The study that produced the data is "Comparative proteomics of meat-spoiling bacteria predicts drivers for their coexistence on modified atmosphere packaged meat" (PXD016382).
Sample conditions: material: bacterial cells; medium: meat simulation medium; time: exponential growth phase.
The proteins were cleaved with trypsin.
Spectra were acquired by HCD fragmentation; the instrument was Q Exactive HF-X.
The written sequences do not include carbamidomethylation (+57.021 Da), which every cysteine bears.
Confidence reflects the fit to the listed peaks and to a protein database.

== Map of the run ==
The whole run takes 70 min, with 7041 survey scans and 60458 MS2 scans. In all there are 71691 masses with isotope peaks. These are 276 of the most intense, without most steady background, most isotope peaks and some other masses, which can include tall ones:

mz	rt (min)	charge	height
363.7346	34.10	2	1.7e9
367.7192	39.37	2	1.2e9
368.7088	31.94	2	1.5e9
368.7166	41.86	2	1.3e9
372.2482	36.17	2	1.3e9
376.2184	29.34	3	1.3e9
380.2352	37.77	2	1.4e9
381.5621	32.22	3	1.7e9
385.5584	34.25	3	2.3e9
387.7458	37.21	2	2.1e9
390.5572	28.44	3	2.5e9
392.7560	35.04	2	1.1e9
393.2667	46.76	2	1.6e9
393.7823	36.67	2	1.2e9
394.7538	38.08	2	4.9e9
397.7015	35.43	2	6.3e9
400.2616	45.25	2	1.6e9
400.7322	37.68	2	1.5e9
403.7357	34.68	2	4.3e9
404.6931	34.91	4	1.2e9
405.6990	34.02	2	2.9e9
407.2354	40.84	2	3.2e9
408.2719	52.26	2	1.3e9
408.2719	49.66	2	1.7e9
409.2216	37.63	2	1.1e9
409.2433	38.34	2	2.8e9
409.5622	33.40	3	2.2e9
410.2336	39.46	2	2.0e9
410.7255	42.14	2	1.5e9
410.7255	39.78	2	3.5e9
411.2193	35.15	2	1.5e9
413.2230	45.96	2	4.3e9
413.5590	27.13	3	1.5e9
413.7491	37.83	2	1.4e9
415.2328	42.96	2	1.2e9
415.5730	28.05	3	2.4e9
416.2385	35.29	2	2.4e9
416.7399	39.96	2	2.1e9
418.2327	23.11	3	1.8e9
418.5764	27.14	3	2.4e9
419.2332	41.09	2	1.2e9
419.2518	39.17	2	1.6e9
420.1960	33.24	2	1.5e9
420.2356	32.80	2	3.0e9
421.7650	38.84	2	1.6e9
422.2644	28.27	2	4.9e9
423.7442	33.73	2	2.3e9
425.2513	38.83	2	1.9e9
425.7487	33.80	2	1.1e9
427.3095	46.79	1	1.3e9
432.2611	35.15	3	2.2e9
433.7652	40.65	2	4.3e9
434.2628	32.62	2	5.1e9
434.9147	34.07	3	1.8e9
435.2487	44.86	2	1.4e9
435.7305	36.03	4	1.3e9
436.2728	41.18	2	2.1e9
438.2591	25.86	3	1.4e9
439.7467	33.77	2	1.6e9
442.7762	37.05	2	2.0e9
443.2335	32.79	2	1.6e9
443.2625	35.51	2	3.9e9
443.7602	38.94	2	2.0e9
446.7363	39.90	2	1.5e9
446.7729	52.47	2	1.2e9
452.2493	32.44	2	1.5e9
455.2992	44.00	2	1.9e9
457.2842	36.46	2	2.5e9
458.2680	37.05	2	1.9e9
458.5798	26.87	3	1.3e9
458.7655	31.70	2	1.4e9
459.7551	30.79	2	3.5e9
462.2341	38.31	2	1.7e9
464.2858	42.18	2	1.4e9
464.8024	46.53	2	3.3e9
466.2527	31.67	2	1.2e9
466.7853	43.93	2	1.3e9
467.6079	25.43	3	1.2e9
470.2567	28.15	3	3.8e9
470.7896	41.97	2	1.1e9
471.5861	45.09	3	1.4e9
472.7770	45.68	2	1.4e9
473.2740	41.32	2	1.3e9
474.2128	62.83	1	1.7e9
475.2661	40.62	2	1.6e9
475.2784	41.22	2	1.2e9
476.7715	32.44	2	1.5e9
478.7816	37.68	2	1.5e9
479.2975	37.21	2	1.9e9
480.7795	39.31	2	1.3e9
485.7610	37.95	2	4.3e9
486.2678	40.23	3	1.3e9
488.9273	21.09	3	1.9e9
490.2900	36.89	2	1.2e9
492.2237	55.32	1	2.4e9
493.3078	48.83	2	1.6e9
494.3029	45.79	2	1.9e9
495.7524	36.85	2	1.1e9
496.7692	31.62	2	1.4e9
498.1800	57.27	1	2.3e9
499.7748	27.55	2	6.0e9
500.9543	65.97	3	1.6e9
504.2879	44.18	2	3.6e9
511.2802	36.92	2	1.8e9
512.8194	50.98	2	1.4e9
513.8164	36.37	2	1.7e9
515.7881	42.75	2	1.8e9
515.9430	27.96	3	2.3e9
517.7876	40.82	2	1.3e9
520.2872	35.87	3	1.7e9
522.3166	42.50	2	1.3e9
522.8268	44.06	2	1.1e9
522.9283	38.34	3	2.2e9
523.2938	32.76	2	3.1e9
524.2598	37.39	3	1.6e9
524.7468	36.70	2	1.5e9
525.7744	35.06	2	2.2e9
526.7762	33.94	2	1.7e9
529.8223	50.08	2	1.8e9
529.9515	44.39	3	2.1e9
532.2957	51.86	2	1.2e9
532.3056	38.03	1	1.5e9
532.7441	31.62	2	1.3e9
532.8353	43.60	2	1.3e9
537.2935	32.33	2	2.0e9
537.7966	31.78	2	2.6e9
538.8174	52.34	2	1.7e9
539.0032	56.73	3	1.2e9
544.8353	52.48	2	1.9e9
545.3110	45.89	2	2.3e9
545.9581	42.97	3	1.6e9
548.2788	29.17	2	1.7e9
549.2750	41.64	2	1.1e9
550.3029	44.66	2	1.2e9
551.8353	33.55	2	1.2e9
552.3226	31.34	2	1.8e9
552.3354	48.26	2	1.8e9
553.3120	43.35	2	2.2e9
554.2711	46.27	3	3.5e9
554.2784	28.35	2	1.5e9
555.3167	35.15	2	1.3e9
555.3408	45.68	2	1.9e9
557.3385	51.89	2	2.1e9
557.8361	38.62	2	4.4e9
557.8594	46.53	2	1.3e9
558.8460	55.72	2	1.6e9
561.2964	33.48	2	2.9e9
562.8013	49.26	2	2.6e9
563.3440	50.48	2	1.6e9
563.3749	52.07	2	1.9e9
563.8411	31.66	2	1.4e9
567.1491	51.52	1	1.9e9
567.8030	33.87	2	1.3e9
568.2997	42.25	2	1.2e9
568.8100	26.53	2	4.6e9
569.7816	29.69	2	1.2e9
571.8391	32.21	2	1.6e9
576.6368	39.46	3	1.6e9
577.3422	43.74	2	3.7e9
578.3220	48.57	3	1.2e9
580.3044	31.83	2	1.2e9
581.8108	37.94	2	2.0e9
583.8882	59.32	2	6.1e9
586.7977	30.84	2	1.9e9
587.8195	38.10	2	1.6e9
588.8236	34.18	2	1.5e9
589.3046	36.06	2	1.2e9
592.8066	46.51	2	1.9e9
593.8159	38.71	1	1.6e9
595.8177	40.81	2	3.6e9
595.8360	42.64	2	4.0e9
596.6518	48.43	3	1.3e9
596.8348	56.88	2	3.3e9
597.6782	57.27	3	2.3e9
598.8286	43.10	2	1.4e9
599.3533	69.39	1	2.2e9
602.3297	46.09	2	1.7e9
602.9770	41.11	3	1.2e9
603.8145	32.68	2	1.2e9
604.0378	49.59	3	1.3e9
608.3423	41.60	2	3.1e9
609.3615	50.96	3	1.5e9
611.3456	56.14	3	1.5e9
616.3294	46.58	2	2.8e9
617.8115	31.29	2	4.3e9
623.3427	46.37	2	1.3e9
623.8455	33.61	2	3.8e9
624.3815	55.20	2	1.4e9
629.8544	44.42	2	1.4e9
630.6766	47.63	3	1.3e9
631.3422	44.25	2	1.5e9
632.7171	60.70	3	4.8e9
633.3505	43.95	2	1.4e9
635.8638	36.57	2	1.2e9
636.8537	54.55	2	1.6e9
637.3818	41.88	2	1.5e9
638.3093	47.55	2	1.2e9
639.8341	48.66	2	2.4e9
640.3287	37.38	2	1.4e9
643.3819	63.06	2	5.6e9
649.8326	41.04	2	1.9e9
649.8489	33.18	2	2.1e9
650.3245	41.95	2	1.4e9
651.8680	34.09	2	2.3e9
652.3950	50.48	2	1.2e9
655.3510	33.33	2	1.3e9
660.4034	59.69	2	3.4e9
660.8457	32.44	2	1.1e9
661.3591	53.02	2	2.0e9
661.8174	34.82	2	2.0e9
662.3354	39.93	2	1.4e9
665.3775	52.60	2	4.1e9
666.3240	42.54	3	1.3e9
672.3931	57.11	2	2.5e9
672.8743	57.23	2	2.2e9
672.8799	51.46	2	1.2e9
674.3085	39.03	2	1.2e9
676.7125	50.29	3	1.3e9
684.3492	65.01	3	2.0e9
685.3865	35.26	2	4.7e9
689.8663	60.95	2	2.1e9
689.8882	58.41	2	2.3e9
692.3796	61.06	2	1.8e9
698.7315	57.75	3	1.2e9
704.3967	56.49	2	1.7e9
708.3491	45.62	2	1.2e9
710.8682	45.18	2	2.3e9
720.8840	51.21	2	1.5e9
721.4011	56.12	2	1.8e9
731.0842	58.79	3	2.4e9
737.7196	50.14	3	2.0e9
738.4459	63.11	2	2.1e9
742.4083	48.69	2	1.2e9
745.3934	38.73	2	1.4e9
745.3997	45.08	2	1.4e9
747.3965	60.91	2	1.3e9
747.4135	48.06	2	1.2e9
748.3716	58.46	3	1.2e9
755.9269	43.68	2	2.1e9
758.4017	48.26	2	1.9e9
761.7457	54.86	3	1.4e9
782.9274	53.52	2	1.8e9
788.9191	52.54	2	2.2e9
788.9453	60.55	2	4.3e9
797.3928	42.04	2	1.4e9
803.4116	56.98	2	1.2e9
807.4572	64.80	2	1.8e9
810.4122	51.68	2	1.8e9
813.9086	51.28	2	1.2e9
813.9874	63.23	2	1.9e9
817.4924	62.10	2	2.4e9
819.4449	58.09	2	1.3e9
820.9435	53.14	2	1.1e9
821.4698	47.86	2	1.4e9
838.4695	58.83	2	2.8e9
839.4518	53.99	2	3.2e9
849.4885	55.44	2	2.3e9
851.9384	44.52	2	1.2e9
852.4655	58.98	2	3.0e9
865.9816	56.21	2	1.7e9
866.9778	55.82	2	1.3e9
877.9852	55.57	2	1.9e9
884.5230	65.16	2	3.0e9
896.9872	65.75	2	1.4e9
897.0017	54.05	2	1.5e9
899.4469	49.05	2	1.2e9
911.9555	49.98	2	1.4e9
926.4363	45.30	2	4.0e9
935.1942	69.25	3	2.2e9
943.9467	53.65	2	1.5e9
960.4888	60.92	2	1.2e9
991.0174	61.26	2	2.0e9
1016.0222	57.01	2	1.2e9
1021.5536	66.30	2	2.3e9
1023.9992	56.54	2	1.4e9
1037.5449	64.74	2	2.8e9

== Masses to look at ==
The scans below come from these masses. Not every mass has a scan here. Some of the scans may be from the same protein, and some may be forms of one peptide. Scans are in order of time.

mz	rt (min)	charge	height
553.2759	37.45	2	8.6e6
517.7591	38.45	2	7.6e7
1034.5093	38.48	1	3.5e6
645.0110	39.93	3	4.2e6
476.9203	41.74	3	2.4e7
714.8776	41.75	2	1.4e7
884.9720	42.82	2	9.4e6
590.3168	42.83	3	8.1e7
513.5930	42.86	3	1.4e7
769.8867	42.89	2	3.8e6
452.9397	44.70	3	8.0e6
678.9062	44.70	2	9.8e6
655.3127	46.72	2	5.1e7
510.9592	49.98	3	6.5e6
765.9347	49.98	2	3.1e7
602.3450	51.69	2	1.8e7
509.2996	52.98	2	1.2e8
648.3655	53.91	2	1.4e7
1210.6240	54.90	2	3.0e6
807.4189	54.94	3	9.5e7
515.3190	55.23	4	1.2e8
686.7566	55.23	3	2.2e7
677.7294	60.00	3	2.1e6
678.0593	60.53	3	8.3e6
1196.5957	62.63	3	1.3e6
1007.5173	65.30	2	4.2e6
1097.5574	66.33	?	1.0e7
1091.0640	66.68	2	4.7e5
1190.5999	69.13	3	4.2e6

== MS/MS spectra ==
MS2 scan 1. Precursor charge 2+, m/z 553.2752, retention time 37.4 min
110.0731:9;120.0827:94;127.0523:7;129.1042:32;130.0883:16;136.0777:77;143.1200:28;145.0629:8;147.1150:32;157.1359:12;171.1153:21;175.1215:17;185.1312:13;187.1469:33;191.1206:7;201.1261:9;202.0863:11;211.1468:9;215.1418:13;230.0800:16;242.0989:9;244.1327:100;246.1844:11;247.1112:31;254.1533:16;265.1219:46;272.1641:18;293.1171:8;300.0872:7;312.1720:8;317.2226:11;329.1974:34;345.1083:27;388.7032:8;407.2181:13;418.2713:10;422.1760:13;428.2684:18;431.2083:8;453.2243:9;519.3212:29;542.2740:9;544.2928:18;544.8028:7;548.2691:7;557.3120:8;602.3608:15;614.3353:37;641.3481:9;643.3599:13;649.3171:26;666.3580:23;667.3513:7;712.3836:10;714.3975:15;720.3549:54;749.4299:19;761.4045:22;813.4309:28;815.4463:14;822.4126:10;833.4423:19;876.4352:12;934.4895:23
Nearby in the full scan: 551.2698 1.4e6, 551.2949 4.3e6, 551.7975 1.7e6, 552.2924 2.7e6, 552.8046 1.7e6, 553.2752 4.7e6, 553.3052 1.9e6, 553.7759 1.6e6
Shortlist: {"EYFM(+15.99)TTAVK": "99%"}
From: Fe-S cluster assembly protein SufD (sufD, A0A1D2LDN5)
Labelled peaks:
F immonium 120.0827
y1-H2O 129.1042
y1-NH3 130.0883
Y immonium 136.0777
y1 147.1150
y4-NH3^2 201.1261
y2 246.1844
int TAV-H2O 254.1533
a2 265.1219
int TAV 272.1641
b2 293.1171
y3 317.2226
y7^2 407.2181
y4 418.2713
b3-H2O 422.1760
y5 519.3212
y6-CH4SO 602.3608
y6 666.3580
y7-CH4SO 749.4299
y7 813.4309

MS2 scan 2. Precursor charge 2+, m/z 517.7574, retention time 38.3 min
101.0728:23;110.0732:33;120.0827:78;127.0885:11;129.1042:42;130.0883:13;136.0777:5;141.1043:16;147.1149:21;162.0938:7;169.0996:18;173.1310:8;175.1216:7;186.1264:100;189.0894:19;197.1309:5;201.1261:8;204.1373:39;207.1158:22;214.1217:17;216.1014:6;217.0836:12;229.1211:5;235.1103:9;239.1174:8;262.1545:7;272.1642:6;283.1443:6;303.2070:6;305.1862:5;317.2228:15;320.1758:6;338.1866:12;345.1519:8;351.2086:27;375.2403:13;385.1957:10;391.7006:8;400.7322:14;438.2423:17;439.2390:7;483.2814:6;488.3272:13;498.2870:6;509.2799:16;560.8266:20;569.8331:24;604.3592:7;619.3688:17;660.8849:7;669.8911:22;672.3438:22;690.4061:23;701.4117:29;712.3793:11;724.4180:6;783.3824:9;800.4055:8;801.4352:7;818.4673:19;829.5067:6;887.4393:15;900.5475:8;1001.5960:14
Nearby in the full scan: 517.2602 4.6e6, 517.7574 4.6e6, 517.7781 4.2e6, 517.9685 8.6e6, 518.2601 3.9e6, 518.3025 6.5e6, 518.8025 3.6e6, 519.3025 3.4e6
Shortlist: {"FSQYASFGK": "99%"}
From: Fe-S cluster assembly protein SufD (sufD, A0A1D2LDN5)
Labelled peaks:
Q immonium 101.0728
F immonium 120.0827
y1-H2O 129.1042
y1-NH3 130.0883
Y immonium 136.0777
y1 147.1149
y2-H2O 186.1264
y2 204.1373
a2 207.1158
b2 235.1103
y3 351.2086
y7-H2O^2 391.7006
y4 438.2423
y5 509.2799
y6 672.3438
y7-NH3 783.3824
y7 800.4055
y8 887.4393

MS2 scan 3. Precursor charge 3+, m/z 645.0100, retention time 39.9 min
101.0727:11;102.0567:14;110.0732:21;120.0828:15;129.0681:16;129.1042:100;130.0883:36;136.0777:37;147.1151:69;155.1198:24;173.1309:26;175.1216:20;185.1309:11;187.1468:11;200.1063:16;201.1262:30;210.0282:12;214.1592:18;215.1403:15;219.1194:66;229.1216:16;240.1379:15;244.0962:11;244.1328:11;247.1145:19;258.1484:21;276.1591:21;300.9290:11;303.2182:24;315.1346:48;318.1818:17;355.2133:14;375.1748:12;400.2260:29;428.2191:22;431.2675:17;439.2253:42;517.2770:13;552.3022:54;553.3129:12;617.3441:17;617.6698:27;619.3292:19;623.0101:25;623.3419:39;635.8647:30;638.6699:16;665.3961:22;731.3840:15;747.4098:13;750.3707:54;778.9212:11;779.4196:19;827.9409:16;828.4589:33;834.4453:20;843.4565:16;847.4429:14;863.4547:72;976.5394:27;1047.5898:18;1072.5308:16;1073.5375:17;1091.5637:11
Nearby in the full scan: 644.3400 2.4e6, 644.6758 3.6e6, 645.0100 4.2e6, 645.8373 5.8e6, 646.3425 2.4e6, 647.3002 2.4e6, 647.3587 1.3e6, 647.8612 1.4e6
Shortlist: {"M(+15.99)VQKLDKDEYLIYEK isolated at M+2": "99%"}
From: Manganese transport regulator (mntR, A0A1D2LA14)
Labelled peaks:
Q immonium 101.0727
E immonium 102.0567
y1-H2O 129.1042
y1-NH3 130.0883
Y immonium 136.0777
y1 147.1151
a2 219.1194
b2 247.1145
y2-H2O 258.1484
y2 276.1591
b3 375.1748
y3 439.2253
y4 552.3022
int YLIY 553.3129
precursor-CH4SO^3 623.0101
precursor-CH4SO^3 M+1 623.3419
precursor-NH3^3 638.6699
y5 665.3961
b6 731.3840
y12^2 778.9212
y12^2 M+1 779.4196
y6 828.4589
y13-NH3^2 834.4453
y8 1072.5308
y8 M+1 1073.5375

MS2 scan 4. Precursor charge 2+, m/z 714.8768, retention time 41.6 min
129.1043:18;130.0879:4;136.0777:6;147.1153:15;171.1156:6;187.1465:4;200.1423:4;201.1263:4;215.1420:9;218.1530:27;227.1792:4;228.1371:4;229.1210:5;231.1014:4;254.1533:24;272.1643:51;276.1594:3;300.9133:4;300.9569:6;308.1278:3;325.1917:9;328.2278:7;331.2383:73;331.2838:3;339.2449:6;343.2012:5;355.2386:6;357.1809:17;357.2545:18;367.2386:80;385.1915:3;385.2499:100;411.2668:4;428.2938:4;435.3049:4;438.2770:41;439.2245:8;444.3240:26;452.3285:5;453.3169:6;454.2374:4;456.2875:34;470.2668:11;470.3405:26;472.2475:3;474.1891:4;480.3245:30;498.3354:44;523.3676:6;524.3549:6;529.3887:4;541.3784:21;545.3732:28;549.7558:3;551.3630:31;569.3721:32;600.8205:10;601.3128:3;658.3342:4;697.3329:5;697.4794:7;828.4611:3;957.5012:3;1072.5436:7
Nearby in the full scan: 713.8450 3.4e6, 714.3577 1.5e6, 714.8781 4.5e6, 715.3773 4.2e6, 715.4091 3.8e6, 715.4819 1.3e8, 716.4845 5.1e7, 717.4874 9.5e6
Shortlist: {"LDKDEYLIYEK": "90%"}
From: Manganese transport regulator (mntR, A0A1D2LA14)
Labelled peaks:
y1-H2O 129.1043
y1-NH3 130.0879
Y immonium 136.0777
y1 147.1153
a2 201.1263
b2 229.1210
y2 276.1594
y3 439.2245
b4-H2O 454.2374
b4 472.2475
y9^2 600.8205
y10^2 658.3342
y6 828.4611
y7 957.5012
y8 1072.5436

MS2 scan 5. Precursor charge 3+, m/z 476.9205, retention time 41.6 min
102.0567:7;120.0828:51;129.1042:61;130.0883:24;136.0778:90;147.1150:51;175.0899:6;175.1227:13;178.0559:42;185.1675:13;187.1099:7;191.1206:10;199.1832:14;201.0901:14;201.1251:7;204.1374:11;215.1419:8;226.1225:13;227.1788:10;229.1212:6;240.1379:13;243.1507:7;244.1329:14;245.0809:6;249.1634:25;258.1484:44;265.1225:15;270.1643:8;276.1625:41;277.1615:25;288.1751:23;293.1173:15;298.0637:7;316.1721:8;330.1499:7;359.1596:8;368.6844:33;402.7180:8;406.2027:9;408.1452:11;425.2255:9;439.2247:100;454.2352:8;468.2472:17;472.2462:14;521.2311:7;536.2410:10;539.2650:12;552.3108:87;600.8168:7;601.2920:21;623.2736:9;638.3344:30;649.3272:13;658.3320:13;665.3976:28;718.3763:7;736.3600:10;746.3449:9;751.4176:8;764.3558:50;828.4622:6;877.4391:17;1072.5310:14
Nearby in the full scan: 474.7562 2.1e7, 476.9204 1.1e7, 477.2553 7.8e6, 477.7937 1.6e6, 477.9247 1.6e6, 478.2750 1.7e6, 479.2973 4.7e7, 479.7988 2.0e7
The same neutral mass as scan 4, at another charge and at about the same time. Shared peaks include scan 4's b4, y1, y2, y3, y6, y8, y9^2 and y10^2.
Shortlist: {"LDKDEYLIYEK": "99%"}
From: Manganese transport regulator (mntR, A0A1D2LA14)
Labelled peaks:
E immonium 102.0567
y1-H2O 129.1042
y1-NH3 130.0883
Y immonium 136.0778
y1 147.1150
int LI-CO 199.1832
a2 201.1251
int LI 227.1788
b2 229.1212
int DK 244.1329
int DE 245.0809
y2-H2O 258.1484
int EY-CO 265.1225
y2 276.1625
int EY 293.1173
int DKD 359.1596
int EYL 406.2027
int DEY 408.1452
y3 439.2247
b4-H2O 454.2352
b4 472.2462
int DEYL 521.2311
int KDEY 536.2410
y4 552.3108
y9^2 600.8168
b5 601.2920
y10-H2O^2 649.3272
y10^2 658.3320
y5 665.3976
a6 736.3600
b6-H2O 746.3449
b6 764.3558
y6 828.4622
b7 877.4391
y8 1072.5310

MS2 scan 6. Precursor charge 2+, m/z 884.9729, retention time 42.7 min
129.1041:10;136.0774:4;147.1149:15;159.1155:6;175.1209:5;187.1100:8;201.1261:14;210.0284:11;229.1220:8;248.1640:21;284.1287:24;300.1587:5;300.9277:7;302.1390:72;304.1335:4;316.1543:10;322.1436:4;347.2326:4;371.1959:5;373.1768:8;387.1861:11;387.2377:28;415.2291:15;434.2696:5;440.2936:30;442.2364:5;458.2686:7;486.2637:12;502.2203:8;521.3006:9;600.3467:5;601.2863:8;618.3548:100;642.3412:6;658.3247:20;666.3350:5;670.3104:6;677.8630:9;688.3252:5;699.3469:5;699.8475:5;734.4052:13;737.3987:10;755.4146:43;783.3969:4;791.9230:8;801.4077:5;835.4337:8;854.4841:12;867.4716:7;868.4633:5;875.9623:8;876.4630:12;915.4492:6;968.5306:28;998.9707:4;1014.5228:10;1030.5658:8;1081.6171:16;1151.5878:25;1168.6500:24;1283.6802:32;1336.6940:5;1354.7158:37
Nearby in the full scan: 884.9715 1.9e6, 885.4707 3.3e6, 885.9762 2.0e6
Shortlist: {"VSDIADSLNVHPSSVTK": "99%"}
From: Manganese transport regulator (mntR, A0A1D2LA14)
Labelled peaks:
y1-H2O 129.1041
y1 147.1149
a2 159.1155
b2 187.1100
int SL 201.1261
int DI 229.1220
y2 248.1640
b3-H2O 284.1287
int DIA 300.1587
b3 302.1390
int SDI 316.1543
y3 347.2326
int PSSV 371.1959
b4 415.2291
y4 434.2696
a5 458.2686
b5 486.2637
y5 521.3006
y6-H2O 600.3467
b6 601.2863
y6 618.3548
y12^2 642.3412
b7-H2O 670.3104
y13^2 677.8630
b7 688.3252
y14^2 734.4052
y7-H2O 737.3987
y7 755.4146
b8-H2O 783.3969
y15^2 791.9230
b8 801.4077
y16^2 835.4337
y8 854.4841
precursor-H2O^2 875.9623
precursor-NH3^2 876.4630
b9 915.4492
y9 968.5306
b10 1014.5228
y10 1081.6171
b11 1151.5878
y11 1168.6500
y12 1283.6802
y13-H2O 1336.6940
y13 1354.7158

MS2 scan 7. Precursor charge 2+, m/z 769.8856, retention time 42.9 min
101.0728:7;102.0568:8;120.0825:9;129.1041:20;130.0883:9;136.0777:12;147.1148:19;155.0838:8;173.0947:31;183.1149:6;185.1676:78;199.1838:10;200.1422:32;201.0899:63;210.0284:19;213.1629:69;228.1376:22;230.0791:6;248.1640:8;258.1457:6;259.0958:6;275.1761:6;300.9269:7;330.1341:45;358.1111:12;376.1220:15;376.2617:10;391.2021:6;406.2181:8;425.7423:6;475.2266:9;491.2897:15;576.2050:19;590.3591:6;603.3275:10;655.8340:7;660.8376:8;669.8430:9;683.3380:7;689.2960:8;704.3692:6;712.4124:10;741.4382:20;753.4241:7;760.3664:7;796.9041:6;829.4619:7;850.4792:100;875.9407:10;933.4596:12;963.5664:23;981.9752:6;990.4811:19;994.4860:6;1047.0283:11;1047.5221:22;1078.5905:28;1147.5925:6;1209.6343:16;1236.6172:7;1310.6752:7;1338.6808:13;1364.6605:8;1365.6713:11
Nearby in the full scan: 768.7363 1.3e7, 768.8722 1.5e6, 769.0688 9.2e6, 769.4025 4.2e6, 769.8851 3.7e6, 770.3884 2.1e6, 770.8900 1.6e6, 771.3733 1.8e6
Shortlist: {"AEEMDLPYVDKTK": "99%"}
From: Fe-S cluster assembly protein SufD (sufD, A0A1D2LDN5)
Labelled peaks:
E immonium 102.0568
y1-H2O 129.1041
y1-NH3 130.0883
Y immonium 136.0777
y1 147.1148
a2 173.0947
b2 201.0899
y2 248.1640
int EE 259.0958
b3 330.1341
int EMD-H2O 358.1111
int EMD 376.1220
y3 376.2617
y7^2 425.7423
int PYVD 475.2266
y4 491.2897
b5 576.2050
y5 590.3591
y11-H2O^2 660.8376
y11^2 669.8430
b6 689.2960
int PYVDKT 704.3692
y6 753.4241
y7 850.4792
y8 963.5664
y9 1078.5905
y10 1209.6343
y11 1338.6808

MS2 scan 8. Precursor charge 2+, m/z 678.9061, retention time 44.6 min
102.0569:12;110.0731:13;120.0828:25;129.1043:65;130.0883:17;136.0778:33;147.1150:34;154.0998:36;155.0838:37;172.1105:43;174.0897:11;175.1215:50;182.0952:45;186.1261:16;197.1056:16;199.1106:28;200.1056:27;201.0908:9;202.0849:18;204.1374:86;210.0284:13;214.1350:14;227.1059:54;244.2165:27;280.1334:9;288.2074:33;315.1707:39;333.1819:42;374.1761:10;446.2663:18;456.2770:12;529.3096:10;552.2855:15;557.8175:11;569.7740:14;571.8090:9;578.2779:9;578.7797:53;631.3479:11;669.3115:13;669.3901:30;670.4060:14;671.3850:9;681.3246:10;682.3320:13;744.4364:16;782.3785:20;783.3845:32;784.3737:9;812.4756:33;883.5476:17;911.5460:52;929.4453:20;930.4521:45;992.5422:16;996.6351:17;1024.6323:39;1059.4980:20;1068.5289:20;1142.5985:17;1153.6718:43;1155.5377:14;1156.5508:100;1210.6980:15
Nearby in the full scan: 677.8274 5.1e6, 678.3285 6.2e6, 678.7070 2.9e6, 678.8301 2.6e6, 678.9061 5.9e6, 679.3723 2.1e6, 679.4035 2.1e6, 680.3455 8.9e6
Shortlist: {"VRELLSNVIEGK": "90%"}
From: Fe-S cluster assembly protein SufD (sufD, A0A1D2LDN5)
Labelled peaks:
E immonium 102.0569
y1-H2O 129.1043
y1-NH3 130.0883
y1 147.1150
y2-H2O 186.1261
y2 204.1374
y3-H2O 315.1707
y3 333.1819
y4 446.2663
b8^2 456.2770
b7 812.4756
a8 883.5476
b8 911.5460
a9 996.6351
b9 1024.6323
b10 1153.6718
b11 1210.6980

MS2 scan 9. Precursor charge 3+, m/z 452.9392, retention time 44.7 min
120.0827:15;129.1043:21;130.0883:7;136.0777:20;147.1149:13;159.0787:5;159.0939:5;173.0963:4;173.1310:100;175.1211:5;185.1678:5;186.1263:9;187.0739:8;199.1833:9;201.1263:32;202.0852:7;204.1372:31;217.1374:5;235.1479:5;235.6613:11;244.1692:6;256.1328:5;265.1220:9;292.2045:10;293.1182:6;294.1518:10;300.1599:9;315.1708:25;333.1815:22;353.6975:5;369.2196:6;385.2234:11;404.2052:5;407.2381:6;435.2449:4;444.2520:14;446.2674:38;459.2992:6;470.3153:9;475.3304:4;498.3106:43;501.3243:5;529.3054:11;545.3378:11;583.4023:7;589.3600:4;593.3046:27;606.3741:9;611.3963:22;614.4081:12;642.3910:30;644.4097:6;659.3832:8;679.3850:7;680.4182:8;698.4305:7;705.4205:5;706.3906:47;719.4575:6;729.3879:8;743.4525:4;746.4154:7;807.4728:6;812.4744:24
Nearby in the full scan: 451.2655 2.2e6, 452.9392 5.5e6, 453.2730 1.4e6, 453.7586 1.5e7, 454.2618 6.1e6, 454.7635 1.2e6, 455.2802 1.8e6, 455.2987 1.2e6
Same neutral mass as scan 8, in a different charge state and at about the same time. The peaks in common include that scan's b7, y1, y2, y3 and y4.
Shortlist: {"VRELLSNVIEGK": "99%"}
From: Fe-S cluster assembly protein SufD (sufD, A0A1D2LDN5)
Labelled peaks:
b2-NH3^2 120.0827
y1-H2O 129.1043
y1-NH3 130.0883
y1 147.1149
y2-H2O 186.1263
y2 204.1372
int IEG 300.1599
y3-H2O 315.1708
y3 333.1815
b3 385.2234
y4 446.2674
a4 470.3153
b4 498.3106
y5 545.3378
a5 583.4023
b5 611.3963
y6 659.3832
b6-H2O 680.4182
b6 698.4305
y7-NH3 729.3879
y7 746.4154
b7 812.4744

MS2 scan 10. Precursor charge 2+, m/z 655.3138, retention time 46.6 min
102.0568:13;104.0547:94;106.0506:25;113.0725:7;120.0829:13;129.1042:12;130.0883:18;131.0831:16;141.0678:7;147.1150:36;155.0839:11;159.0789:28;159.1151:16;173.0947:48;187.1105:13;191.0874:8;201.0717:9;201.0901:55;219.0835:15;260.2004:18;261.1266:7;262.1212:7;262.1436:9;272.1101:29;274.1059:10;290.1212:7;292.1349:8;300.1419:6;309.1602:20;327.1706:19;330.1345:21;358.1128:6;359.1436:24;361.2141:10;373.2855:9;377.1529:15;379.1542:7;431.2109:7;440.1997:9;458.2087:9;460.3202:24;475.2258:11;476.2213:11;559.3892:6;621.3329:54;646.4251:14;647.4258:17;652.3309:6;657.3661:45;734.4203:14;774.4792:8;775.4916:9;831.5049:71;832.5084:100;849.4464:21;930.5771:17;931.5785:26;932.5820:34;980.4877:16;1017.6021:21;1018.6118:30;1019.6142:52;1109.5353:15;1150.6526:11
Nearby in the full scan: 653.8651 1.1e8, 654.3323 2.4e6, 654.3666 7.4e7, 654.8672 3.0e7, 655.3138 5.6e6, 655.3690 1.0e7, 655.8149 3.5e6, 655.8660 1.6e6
Relative to scan 7, this peptide measures about 229.14 Da lighter. Recurring here: scan 7's b2, b3 and y1. Shifted by that mass: scan 7's y4 to 262.1436 (y2 here), y5 to 361.2141 (y3 here), y7 to 621.3329 (y5 here), y8 to 734.4203 (y6 here), y9 to 849.4464 (y7 here).
Shortlist: {"AEEMDLPYVDK": "99%"}
From: Fe-S cluster assembly protein SufD (sufD, A0A1D2LDN5)
Labelled peaks:
E immonium 102.0568
M immonium 104.0547
y1-H2O 129.1042
y1-NH3 130.0883
y1 147.1150
a2 173.0947
b2 201.0901
y2 262.1436
b3 330.1345
y3 361.2141
int PYVD 475.2258
y5 621.3329
y6 734.4203
y7 849.4464
y8 980.4877
y9 1109.5353
Likely also present: GTMSVGQSVSLIK/2 at m/z 653.86, with b2 159.0789, y2 260.2004, b3 290.1212, y3 373.2855, b4 377.1529, y4 460.3202, b5 476.2213, y5 559.3892, y6 646.4251, y7 774.4792, y8 831.5049, y9 930.5771, y10 1017.6021

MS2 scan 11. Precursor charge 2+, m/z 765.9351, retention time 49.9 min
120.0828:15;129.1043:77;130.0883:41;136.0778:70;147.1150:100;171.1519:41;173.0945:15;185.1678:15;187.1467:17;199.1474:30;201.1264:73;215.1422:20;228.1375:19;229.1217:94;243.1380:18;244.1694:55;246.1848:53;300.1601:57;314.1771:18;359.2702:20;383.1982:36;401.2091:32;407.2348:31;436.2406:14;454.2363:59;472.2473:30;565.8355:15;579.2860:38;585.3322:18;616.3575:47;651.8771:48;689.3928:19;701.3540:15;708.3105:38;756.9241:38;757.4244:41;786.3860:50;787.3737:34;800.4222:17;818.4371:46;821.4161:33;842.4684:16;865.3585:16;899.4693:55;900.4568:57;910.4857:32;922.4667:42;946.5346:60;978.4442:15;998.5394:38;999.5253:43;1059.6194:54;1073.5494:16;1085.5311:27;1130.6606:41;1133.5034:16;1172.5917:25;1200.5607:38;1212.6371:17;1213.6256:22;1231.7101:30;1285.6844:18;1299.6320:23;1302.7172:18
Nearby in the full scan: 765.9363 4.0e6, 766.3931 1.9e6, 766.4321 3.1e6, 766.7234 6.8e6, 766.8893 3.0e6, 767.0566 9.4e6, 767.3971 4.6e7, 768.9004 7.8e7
Shortlist: {"DLATALKENSELVK": "99%"}
From: Fe-S cluster assembly protein SufD (sufD, A0A1D2LDN5)
Labelled peaks:
y1-H2O 129.1043
y1-NH3 130.0883
y1 147.1150
int AT 173.0945
a2 201.1264
b2 229.1217
int EL 243.1380
y2 246.1848
b3 300.1601
y3 359.2702
b4-H2O 383.1982
b4 401.2091
b5-H2O 454.2363
b5 472.2473
y10^2 565.8355
b6 585.3322
y11^2 616.3575
y12^2 651.8771
y6 689.3928
precursor-H2O^2 756.9241
precursor-NH3^2 757.4244
y7-H2O 800.4222
y7 818.4371
b8 842.4684
y8 946.5346
y9 1059.6194
y10 1130.6606
b11 1172.5917
y11 1231.7101
b12 1285.6844
Likely also present: TIRDENGIVVDYTIEGDYPK/3 at m/z 766.39, with b2 215.1422, y2 244.1694, y3 407.2348, y5 579.2860, b7 786.3860, y7 821.4161, b8 899.4693, y8 922.4667, b9 998.5394, y9 1085.5311, y10 1200.5607, b11 1212.6371, y11 1299.6320

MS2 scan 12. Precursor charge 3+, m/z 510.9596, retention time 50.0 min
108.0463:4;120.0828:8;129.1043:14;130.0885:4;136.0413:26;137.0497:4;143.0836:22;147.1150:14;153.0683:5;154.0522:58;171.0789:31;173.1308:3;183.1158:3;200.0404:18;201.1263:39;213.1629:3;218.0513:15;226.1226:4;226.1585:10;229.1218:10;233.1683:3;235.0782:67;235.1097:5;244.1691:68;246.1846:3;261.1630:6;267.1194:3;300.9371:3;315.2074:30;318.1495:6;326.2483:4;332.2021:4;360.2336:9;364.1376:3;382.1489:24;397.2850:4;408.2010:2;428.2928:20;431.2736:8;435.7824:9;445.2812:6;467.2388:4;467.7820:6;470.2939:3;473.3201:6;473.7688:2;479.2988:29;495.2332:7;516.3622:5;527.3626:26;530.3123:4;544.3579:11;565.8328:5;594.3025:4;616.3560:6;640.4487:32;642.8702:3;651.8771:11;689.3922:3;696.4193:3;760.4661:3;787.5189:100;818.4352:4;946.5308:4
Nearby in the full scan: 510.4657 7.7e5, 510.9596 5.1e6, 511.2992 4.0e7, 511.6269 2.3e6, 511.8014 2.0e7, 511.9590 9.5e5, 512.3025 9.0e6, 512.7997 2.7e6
The same neutral mass as scan 11, in a different charge state and at about the same time. The peaks in common include that scan's y1, y2, y6, y7, y8, y10^2, y11^2 and y12^2.
Shortlist: {"DLATALKENSELVK": "90%"}
From: Fe-S cluster assembly protein SufD (sufD, A0A1D2LDN5)
Labelled peaks:
y1-H2O 129.1043
y1-NH3 130.0885
y1 147.1150
a2 201.1263
b2 229.1218
y2 246.1846
y8^2 473.7688
y9^2 530.3123
y10^2 565.8328
y11^2 616.3560
y12-H2O^2 642.8702
y12^2 651.8771
y6 689.3922
y7 818.4352
y8 946.5308
Likely also present: SM(+15.99)FLVLAPK/2 at m/z 511.30, with b2 235.0782, y2 244.1691, y3 315.2074, b3 382.1489, y4 428.2928, b4 495.2332, y5 527.3626, b5 594.3025, y6 640.4487, y7 787.5189

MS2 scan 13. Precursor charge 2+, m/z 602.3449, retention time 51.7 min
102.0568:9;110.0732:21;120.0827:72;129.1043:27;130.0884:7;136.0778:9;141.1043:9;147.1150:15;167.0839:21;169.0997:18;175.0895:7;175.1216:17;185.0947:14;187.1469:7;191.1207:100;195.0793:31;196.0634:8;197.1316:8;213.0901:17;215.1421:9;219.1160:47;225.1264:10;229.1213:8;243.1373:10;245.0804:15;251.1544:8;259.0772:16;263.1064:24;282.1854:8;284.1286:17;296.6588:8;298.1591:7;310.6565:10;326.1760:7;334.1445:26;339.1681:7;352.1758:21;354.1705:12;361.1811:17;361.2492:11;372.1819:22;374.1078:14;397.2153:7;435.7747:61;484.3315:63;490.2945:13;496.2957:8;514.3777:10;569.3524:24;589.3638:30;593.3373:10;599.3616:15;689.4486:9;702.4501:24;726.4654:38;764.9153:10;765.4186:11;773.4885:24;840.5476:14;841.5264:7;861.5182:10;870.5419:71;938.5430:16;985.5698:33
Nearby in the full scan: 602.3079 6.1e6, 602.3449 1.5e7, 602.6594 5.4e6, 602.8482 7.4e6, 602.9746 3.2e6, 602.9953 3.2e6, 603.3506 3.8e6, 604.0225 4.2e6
Shortlist: {"AFDPAIVETIK": "99%"}
From: Amidohydrolase (CNY62_06760, A0A1D2LSW8)
Labelled peaks:
E immonium 102.0568
F immonium 120.0827
y1-H2O 129.1043
y1-NH3 130.0884
int PA-CO 141.1043
y1 147.1150
int PA 169.0997
int DP-CO 185.0947
int TI-CO 187.1469
a2 191.1207
int TI-H2O 197.1316
int DP 213.0901
int TI 215.1421
b2 219.1160
int VE 229.1213
int FD 263.1064
int PAI 282.1854
int DPA 284.1286
b3 334.1445
y3 361.2492
int DPAI 397.2153
y8^2 435.7747
y4 490.2945
y5 589.3638
precursor-H2O^2 593.3373
y6 702.4501
y7 773.4885
y8 870.5419
y9 985.5698

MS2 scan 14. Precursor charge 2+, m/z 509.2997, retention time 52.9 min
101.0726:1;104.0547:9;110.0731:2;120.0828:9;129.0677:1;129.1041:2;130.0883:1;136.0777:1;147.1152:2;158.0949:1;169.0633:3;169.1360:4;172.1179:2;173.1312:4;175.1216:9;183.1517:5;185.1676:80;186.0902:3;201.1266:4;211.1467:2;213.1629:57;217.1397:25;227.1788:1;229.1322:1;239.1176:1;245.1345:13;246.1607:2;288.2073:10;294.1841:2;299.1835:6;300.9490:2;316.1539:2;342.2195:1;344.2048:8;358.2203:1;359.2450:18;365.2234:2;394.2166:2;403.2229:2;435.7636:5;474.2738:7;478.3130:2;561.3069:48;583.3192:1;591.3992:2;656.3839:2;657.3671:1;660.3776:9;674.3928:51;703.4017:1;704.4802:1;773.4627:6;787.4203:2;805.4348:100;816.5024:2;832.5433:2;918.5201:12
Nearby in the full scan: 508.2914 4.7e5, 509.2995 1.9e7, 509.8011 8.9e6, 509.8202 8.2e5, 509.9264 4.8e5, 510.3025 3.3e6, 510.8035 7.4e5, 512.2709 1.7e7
Shortlist: {"VLMLSDLAR": "99%"}
From: Fe-S cluster assembly protein SufD (sufD, A0A1D2LDN5)
Labelled peaks:
M immonium 104.0547
y1-NH3 158.0949
int LS-CO 173.1312
y1 175.1216
a2 185.1676
int LS 201.1266
b2 213.1629
int LM-CO 217.1397
y2-NH3 229.1322
int LM 245.1345
y2 246.1607
int LSD 316.1539
y3-NH3 342.2195
b3 344.2048
int LML 358.2203
y3 359.2450
y7-H2O^2 394.2166
y7^2 403.2229
y4 474.2738
y5 561.3069
y6-H2O 656.3839
y6-NH3 657.3671
y6 674.3928
y7-H2O 787.4203
y7 805.4348
y8 918.5201

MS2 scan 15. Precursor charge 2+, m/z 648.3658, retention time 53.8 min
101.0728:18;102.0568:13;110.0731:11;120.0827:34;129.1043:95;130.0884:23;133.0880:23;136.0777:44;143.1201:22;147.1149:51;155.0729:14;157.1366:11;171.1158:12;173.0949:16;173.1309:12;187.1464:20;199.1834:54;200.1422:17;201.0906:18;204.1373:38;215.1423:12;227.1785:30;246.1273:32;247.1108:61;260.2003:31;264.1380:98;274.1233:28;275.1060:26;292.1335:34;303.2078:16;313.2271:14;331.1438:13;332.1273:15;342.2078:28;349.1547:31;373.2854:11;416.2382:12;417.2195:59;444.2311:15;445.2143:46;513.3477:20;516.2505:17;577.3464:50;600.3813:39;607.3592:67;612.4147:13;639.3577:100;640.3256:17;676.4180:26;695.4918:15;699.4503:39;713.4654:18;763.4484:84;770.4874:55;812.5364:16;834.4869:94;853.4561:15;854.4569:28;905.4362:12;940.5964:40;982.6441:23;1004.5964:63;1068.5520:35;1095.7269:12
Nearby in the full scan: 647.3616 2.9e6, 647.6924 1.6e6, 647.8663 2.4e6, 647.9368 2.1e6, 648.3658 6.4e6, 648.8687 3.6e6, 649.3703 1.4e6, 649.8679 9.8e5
Shortlist: {"QYGLASVGM(+15.99)ILK": "99%"}
From: Fe-S cluster assembly protein SufD (sufD, A0A1D2LDN5)
Labelled peaks:
a1 101.0728
y1-H2O 129.1043
y1-NH3 130.0884
Y immonium 136.0777
int GL-CO 143.1201
y1 147.1149
int GL 171.1158
int IL-CO 199.1834
int IL 227.1785
y2 260.2003
a2 264.1380
b2-H2O 274.1233
b2-NH3 275.1060
b2 292.1335
b3-H2O 331.1438
b3-NH3 332.1273
b3 349.1547
y3 373.2854
int VGM(+15.99)I 417.2195
b4-H2O 444.2311
b4-NH3 445.2143
y5-CH4SO 513.3477
b5-NH3 516.2505
y5 577.3464
y6-CH4SO 612.4147
precursor-H2O^2 639.3577
y6 676.4180
y7-CH4SO 699.4503
y7 763.4484
y8-CH4SO 770.4874
y8 834.4869
b9-H2O 905.4362
y10-CH4SO 940.5964
y10 1004.5964

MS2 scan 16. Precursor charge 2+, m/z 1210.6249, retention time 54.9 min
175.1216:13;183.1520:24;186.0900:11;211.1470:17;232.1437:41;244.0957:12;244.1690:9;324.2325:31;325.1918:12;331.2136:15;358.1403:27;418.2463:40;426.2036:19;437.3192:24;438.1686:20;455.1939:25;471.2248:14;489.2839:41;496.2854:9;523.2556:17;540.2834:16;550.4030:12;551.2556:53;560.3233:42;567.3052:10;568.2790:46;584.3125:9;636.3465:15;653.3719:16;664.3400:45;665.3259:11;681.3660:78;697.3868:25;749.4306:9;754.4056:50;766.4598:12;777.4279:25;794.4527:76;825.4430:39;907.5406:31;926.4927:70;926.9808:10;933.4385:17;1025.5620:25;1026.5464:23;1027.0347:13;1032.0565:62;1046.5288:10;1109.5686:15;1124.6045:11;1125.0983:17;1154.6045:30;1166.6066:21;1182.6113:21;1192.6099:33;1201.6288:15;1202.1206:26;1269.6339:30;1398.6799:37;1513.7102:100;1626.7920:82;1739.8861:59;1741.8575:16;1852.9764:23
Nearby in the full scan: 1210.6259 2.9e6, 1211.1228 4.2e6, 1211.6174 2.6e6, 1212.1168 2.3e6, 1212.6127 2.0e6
Shortlist: {"GDANPILLIDEDEVTAGHAASVGR": "99%"}
From: Fe-S cluster assembly protein SufD (sufD, A0A1D2LDN5)
Labelled peaks:
y1 175.1216
int PI-CO 183.1520
int AN 186.0900
int PI 211.1470
y2 232.1437
b3 244.0957
int PIL 324.2325
int NPI 325.1918
y3 331.2136
b4 358.1403
y4 418.2463
int PILL 437.3192
b5-NH3 438.1686
b5 455.1939
y5 489.2839
a6 540.2834
int PILLI 550.4030
b6-NH3 551.2556
y6 560.3233
b6 568.2790
a7 653.3719
b7-NH3 664.3400
b7 681.3660
y7 697.3868
y8 754.4056
a8 766.4598
b8-NH3 777.4279
b8 794.4527
y9 825.4430
b9 907.5406
y10 926.4927
y18^2 926.9808
y11 1025.5620
y20^2 1032.0565
y22^2 1124.6045
y22^2 M+1 1125.0983
y12 1154.6045
y13 1269.6339
y14 1398.6799
y15 1513.7102
y16 1626.7920
y17 1739.8861
y18 1852.9764

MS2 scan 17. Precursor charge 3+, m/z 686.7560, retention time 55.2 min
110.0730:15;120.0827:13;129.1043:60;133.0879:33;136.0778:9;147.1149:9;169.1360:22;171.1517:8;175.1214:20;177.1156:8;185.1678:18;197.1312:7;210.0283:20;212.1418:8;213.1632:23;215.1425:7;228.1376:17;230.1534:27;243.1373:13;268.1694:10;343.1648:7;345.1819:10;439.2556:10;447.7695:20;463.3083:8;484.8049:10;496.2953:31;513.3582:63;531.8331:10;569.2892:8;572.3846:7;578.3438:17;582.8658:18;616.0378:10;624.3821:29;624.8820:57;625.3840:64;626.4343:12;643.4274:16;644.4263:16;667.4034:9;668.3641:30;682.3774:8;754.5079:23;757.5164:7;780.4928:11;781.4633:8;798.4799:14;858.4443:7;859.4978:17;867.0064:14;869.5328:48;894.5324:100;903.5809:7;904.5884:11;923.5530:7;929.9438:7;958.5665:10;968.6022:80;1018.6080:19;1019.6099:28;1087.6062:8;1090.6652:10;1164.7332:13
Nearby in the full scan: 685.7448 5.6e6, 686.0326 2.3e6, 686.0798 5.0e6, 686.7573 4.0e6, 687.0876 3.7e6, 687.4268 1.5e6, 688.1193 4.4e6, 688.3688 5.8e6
Shortlist: {"LVIHGFLNPVVDQLPIKR": "99%"}
From: Fe-S cluster assembly protein SufD (sufD, A0A1D2LDN5)
Labelled peaks:
H immonium 110.0730
F immonium 120.0827
int PV-CO 169.1360
y1 175.1214
a2 185.1678
int PV 197.1312
b2 213.1632
int LN 228.1376
int VDQ 343.1648
b8-NH3^2 439.2556
b8^2 447.7695
b4 463.3083
y8^2 484.8049
b9^2 496.2953
y4 513.3582
y15^3 578.3438
y10^2 582.8658
y16^3 616.0378
b6 667.4034
y6 754.5079
b7 780.4928
y14^2 798.4799
y15^2 867.0064
y7 869.5328
b8 894.5324
y16^2 923.5530
y8 968.6022
b10 1090.6652
y10 1164.7332

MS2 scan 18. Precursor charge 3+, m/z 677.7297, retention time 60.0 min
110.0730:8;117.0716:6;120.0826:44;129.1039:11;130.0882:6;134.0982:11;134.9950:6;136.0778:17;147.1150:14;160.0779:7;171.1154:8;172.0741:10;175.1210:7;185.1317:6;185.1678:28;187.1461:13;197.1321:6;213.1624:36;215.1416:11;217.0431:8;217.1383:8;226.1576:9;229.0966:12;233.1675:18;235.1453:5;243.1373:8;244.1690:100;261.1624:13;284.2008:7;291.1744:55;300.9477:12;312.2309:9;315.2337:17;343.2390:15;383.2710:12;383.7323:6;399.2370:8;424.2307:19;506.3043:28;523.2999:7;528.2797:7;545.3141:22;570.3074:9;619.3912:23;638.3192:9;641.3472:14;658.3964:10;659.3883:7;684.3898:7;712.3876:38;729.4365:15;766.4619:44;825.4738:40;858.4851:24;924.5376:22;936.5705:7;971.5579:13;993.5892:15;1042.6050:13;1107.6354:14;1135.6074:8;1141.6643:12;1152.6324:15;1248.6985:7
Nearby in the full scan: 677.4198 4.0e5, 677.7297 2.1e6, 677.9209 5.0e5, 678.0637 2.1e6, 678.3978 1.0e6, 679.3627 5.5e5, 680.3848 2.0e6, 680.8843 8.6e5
Shortlist: {"LTAFHAALVNGGLFIYVPK": "99%"}
From: Fe-S cluster assembly protein SufD (sufD, A0A1D2LDN5)
Labelled peaks:
H immonium 110.0730
F immonium 120.0826
y1-H2O 129.1039
y1-NH3 130.0882
Y immonium 136.0778
y1 147.1150
int GL 171.1154
int NG 172.0741
int AL 185.1317
int LV-CO 185.1678
a2 187.1461
b2-H2O 197.1321
int LV 213.1624
b2 215.1416
y2-H2O 226.1576
int NGG 229.0966
int LF-CO 233.1675
y2 244.1690
int LF 261.1624
int ALV 284.2008
y3 343.2390
y6^2 383.7323
int FIY 424.2307
y4 506.3043
int FIYV 523.2999
b5 570.3074
y5 619.3912
b6 641.3472
a7 684.3898
b7 712.3876
y6 766.4619
b8 825.4738
b9 924.5376
y8 936.5705
y9 993.5892
y10 1107.6354
b12-NH3 1135.6074
b12 1152.6324
b13-NH3 1248.6985

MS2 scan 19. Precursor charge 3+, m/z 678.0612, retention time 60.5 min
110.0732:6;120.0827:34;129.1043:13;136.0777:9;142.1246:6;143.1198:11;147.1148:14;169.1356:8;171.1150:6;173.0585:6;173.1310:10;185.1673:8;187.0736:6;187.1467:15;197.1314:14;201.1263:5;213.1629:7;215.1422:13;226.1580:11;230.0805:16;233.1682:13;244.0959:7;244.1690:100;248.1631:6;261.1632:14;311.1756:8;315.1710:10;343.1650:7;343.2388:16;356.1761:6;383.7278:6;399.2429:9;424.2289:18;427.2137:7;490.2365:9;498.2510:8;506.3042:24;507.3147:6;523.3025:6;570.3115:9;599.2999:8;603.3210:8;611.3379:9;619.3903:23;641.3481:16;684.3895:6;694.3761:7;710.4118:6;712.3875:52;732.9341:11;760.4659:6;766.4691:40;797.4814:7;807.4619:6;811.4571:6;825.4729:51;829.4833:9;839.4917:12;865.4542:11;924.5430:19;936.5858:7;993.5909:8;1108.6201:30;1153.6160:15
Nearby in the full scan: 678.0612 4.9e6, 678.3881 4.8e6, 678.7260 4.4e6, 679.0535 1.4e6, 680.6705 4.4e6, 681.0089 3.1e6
Relative to scan 18, the neutral mass is about 0.99 Da heavier. Recurring here: scan 18's b8, b9, y1, y2, y3, y4, y5 and y9. Shifted by that mass: scan 18's b12 to 1153.6160, y10 to 1108.6201.
Shortlist: {"LTAFHAALVN(+0.98)GGLFIYVPK": "98%"}
From: Fe-S cluster assembly protein SufD (sufD, A0A1D2LDN5)
Labelled peaks:
H immonium 110.0732
F immonium 120.0827
y1-H2O 129.1043
Y immonium 136.0777
int GL-CO 143.1198
y1 147.1148
int GL 171.1150
int N(+0.98)G 173.0585
int LV-CO 185.1673
a2 187.1467
b2-H2O 197.1314
int LV 213.1629
b2 215.1422
y2-H2O 226.1580
int N(+0.98)GG 230.0805
int LF-CO 233.1682
y2 244.1690
int LF 261.1632
int N(+0.98)GGL 343.1650
y3 343.2388
int AFH 356.1761
int FIY 424.2289
int AFHA 427.2137
y4 506.3042
int FIYV 523.3025
b5 570.3115
y5 619.3903
b6 641.3481
a7 684.3895
b7-H2O 694.3761
b7 712.3875
a8 797.4814
b8-H2O 807.4619
b8 825.4729
b9 924.5430
y9 993.5909
y10 1108.6201
b12 1153.6160

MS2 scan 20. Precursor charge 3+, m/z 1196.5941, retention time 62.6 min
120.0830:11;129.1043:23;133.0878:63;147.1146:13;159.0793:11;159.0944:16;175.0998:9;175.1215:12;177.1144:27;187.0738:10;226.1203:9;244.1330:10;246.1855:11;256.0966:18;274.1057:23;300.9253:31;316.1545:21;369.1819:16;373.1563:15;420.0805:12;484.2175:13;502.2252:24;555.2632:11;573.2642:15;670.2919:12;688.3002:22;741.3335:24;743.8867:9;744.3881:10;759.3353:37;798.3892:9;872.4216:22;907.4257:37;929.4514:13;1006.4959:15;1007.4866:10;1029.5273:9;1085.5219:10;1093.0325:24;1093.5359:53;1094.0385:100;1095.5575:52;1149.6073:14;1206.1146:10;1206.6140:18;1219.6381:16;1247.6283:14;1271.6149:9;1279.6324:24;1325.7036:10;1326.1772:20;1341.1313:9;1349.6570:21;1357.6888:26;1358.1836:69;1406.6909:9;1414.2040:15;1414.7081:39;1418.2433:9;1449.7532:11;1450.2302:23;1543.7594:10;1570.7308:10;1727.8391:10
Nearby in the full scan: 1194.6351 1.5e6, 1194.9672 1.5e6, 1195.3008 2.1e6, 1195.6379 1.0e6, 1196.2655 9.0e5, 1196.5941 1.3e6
Shortlist: {"DASLDWALGVM(+15.99)NN(+0.98)GNTVINHLTNLVGNNSSSDVK isolated at M+1": "45%", "DASLDWALGVM(+15.99)NNGNTVIN(+0.98)HLTNLVGNNSSSDVK isolated at M+1": "10%", "DASLDWALGVM(+15.99)NNGNTVINHLTN(+0.98)LVGNNSSSDVK isolated at M+1": "10%", "DASLDWALGVM(+15.99)NNGN(+0.98)TVINHLTNLVGNNSSSDVK isolated at M+1": "10%", "another sequence or form": "25%"}
From: Fe-S cluster assembly protein SufD (sufD, A0A1D2LDN5), if the peptide is right
Labelled peaks under the best match:
y1-H2O 129.1043
y1 147.1146
a2 159.0793
W immonium 159.0944
b2 187.0738
y2 246.1855
b3-H2O 256.0966
b3 274.1057
int SLD 316.1545
b4-H2O 369.1819
int DWA 373.1563
b5-H2O 484.2175
b5 502.2252
b6-H2O 670.2919
b6 688.3002
b7-H2O 741.3335
b7 759.3353
b8 872.4216
y9 907.4257
b9 929.4514
y10 1006.4959
y23^2 1206.6140
y24-NH3^2 1271.6149
y26-CH4SO^2 1326.1772
y26-NH3^2 1349.6570
y26^2 1358.1836
y27^2 1414.7081
y28^2 1450.2302
y33-NH3^2 1727.8391

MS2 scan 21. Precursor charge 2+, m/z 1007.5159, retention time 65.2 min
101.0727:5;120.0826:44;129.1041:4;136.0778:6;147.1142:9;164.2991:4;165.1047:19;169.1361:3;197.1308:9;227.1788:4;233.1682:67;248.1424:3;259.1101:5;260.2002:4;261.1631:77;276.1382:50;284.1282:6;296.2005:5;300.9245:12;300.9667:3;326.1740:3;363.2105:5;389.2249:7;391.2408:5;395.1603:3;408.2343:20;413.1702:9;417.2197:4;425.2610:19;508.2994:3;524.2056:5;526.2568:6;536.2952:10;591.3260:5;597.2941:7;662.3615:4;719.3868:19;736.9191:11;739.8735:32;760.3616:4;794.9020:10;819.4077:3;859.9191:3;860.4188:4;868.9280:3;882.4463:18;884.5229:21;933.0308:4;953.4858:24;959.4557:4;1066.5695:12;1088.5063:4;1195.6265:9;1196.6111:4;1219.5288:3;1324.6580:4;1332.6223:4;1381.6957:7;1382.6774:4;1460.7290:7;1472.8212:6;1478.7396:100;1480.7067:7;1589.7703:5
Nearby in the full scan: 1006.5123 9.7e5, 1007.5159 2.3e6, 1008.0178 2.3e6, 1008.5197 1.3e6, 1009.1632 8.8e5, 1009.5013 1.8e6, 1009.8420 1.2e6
Shortlist: {"FIFQPGEEIAYGAAEMLK": "99%"}
From: Amidohydrolase (CNY62_06760, A0A1D2LSW8)
Labelled peaks:
Q immonium 101.0727
F immonium 120.0826
y1-H2O 129.1041
Y immonium 136.0778
y1 147.1142
a2 233.1682
int FQ-CO 248.1424
y2 260.2002
b2 261.1631
int FQ 276.1382
int PGE 284.1282
int IFQ 389.2249
y3 391.2408
b3 408.2343
int PGEE 413.1702
a4 508.2994
int PGEEI 526.2568
b4 536.2952
y5 591.3260
int PGEEIA 597.2941
y6 662.3615
y7 719.3868
y14^2 739.8735
y15-H2O^2 794.9020
b7 819.4077
y16-NH3^2 868.9280
y8 882.4463
y9 953.4858
y10 1066.5695
y11 1195.6265
y12 1324.6580
y13 1381.6957
y14-H2O 1460.7290
y14 1478.7396
y15-NH3 1589.7703

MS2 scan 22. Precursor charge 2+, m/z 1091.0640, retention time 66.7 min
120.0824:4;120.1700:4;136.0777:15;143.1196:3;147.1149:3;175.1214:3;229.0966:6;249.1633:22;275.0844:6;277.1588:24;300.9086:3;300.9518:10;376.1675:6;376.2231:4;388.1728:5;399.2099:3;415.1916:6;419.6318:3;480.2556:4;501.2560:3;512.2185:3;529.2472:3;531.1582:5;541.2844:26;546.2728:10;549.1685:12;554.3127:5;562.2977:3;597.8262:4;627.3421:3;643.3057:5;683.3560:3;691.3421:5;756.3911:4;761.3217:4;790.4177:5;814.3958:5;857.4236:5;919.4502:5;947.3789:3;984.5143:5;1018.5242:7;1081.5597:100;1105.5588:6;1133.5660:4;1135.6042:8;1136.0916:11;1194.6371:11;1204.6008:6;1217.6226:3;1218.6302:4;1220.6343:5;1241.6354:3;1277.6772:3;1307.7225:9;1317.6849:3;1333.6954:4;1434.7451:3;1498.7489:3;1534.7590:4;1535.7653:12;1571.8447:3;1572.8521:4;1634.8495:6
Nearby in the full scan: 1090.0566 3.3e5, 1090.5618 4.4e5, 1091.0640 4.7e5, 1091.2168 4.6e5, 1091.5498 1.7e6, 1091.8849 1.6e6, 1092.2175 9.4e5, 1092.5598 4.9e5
Shortlist: {"DAISDGTDVLIPGIMEHIER": "90%"}
From: Carbamoyl phosphate synthase large chain (carB, A0AAW9K0N7, Carnobacterium maltaromaticum)
Labelled peaks:
y1 175.1214
int PGIM 399.2099
y4 554.3127
y10^2 597.8262
y5 683.3560
y6 814.3958
y8 984.5143
y9 1081.5597
y10 1194.6371
y11 1307.7225
b15 1498.7489

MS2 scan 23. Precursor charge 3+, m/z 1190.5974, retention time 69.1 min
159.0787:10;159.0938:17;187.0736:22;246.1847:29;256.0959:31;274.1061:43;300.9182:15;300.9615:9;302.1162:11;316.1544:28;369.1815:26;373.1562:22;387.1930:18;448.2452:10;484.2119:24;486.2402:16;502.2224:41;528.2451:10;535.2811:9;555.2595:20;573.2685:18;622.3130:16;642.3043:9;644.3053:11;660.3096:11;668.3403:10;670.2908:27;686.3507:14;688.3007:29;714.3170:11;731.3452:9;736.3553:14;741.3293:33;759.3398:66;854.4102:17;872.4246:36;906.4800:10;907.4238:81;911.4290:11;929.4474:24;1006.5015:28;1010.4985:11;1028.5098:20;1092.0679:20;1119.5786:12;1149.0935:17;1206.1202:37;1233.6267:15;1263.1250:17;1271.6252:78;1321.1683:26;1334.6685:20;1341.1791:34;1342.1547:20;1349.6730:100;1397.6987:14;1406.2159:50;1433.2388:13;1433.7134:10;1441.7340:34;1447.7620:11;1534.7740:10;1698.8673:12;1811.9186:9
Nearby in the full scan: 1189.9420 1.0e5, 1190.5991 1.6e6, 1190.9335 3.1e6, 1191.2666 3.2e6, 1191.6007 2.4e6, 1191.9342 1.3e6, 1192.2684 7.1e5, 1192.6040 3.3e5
Shortlist: {"DASLDWALGVMNNGNTVINHLTNLVGNNSSSDVK": "99%"}
From: Fe-S cluster assembly protein SufD (sufD, A0A1D2LDN5)
Labelled peaks:
a2 159.0787
W immonium 159.0938
b2 187.0736
y2 246.1847
b3-H2O 256.0959
b3 274.1061
int DW 302.1162
int SLD 316.1544
b4-H2O 369.1815
int DWA 373.1562
b4 387.1930
y4 448.2452
b5-H2O 484.2119
int LDWA 486.2402
b5 502.2224
y5 535.2811
y6 622.3130
a6 660.3096
b6-H2O 670.2908
b6 688.3007
a7 731.3452
y7 736.3553
b7-H2O 741.3293
b7 759.3398
b8-H2O 854.4102
b8 872.4246
y17^2 906.4800
y9 907.4238
b9-H2O 911.4290
b9 929.4474
y10 1006.5015
b10-H2O 1010.4985
b10 1028.5098
y21^2 1092.0679
y11 1119.5786
y22^2 1149.0935
y23^2 1206.1202
y12 1233.6267
y24-NH3^2 1263.1250
y24^2 1271.6252
y25^2 1321.1683
y13 1334.6685
y26-NH3^2 1341.1791
y26^2 1349.6730
y27-NH3^2 1397.6987
y27^2 1406.2159
y28-NH3^2 1433.2388
y28^2 1441.7340
y14 1447.7620
y29^2 1534.7740
y16 1698.8673

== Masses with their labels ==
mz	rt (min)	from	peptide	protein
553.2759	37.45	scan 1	EYFM(+15.99)TTAVK	sufD
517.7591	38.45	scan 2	FSQYASFGK	sufD
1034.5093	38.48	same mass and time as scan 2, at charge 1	FSQYASFGK	sufD
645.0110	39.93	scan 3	M(+15.99)VQKLDKDEYLIYEK isolated at M+2	mntR
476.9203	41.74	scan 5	LDKDEYLIYEK	mntR
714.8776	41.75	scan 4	LDKDEYLIYEK	mntR
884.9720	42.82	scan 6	VSDIADSLNVHPSSVTK	mntR
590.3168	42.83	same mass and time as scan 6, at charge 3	VSDIADSLNVHPSSVTK	mntR
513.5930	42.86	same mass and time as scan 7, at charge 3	AEEMDLPYVDKTK	sufD
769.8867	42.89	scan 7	AEEMDLPYVDKTK	sufD
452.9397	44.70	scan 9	VRELLSNVIEGK	sufD
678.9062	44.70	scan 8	VRELLSNVIEGK	sufD
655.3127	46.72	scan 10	AEEMDLPYVDK	sufD
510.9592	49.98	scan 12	DLATALKENSELVK	sufD
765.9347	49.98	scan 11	DLATALKENSELVK	sufD
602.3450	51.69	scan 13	AFDPAIVETIK	Amidohydrolase (A0A1D2LSW8)
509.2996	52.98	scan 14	VLMLSDLAR	sufD
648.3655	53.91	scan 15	QYGLASVGM(+15.99)ILK	sufD
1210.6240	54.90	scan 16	GDANPILLIDEDEVTAGHAASVGR	sufD
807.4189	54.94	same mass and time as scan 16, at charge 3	GDANPILLIDEDEVTAGHAASVGR	sufD
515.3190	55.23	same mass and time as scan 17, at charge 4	LVIHGFLNPVVDQLPIKR	sufD
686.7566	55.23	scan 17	LVIHGFLNPVVDQLPIKR	sufD
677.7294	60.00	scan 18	LTAFHAALVNGGLFIYVPK	sufD
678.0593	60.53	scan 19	LTAFHAALVN(+0.98)GGLFIYVPK	sufD
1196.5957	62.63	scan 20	DASLDWALGVM(+15.99)NN(+0.98)GNTVINHLTNLVGNNSSSDVK isolated at M+1 (only a guess)	sufD, if the peptide is right
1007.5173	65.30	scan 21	FIFQPGEEIAYGAAEMLK	Amidohydrolase (A0A1D2LSW8)
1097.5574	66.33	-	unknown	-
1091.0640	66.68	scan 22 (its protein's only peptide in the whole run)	DAISDGTDVLIPGIMEHIER	carB (rests on one peptide)
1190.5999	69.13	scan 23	DASLDWALGVMNNGNTVINHLTNLVGNNSSSDVK	sufD

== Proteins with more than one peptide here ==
- Scans 1, 2, 7, 8, 9, 10, 11, 12, 14, 15, 16, 17, 18, 19 and 23: 12 peptides of Fe-S cluster assembly protein SufD (sufD, A0A1D2LDN5). These scans cover residues 38-50, 59-67, 117-139, 145-163, 254-287, 306-317, 350-382 and 404-433 of its 436 residues. Scan 20 may belong here too.
- Scans 3, 4, 5 and 6: 3 peptides of Manganese transport regulator (mntR, A0A1D2LA14). These scans cover residues 25-56 of its 136 residues.
- Scans 13 and 21: 2 peptides of Amidohydrolase (CNY62_06760, A0A1D2LSW8). These scans cover residues 124-141 and 252-262 of its 380 residues.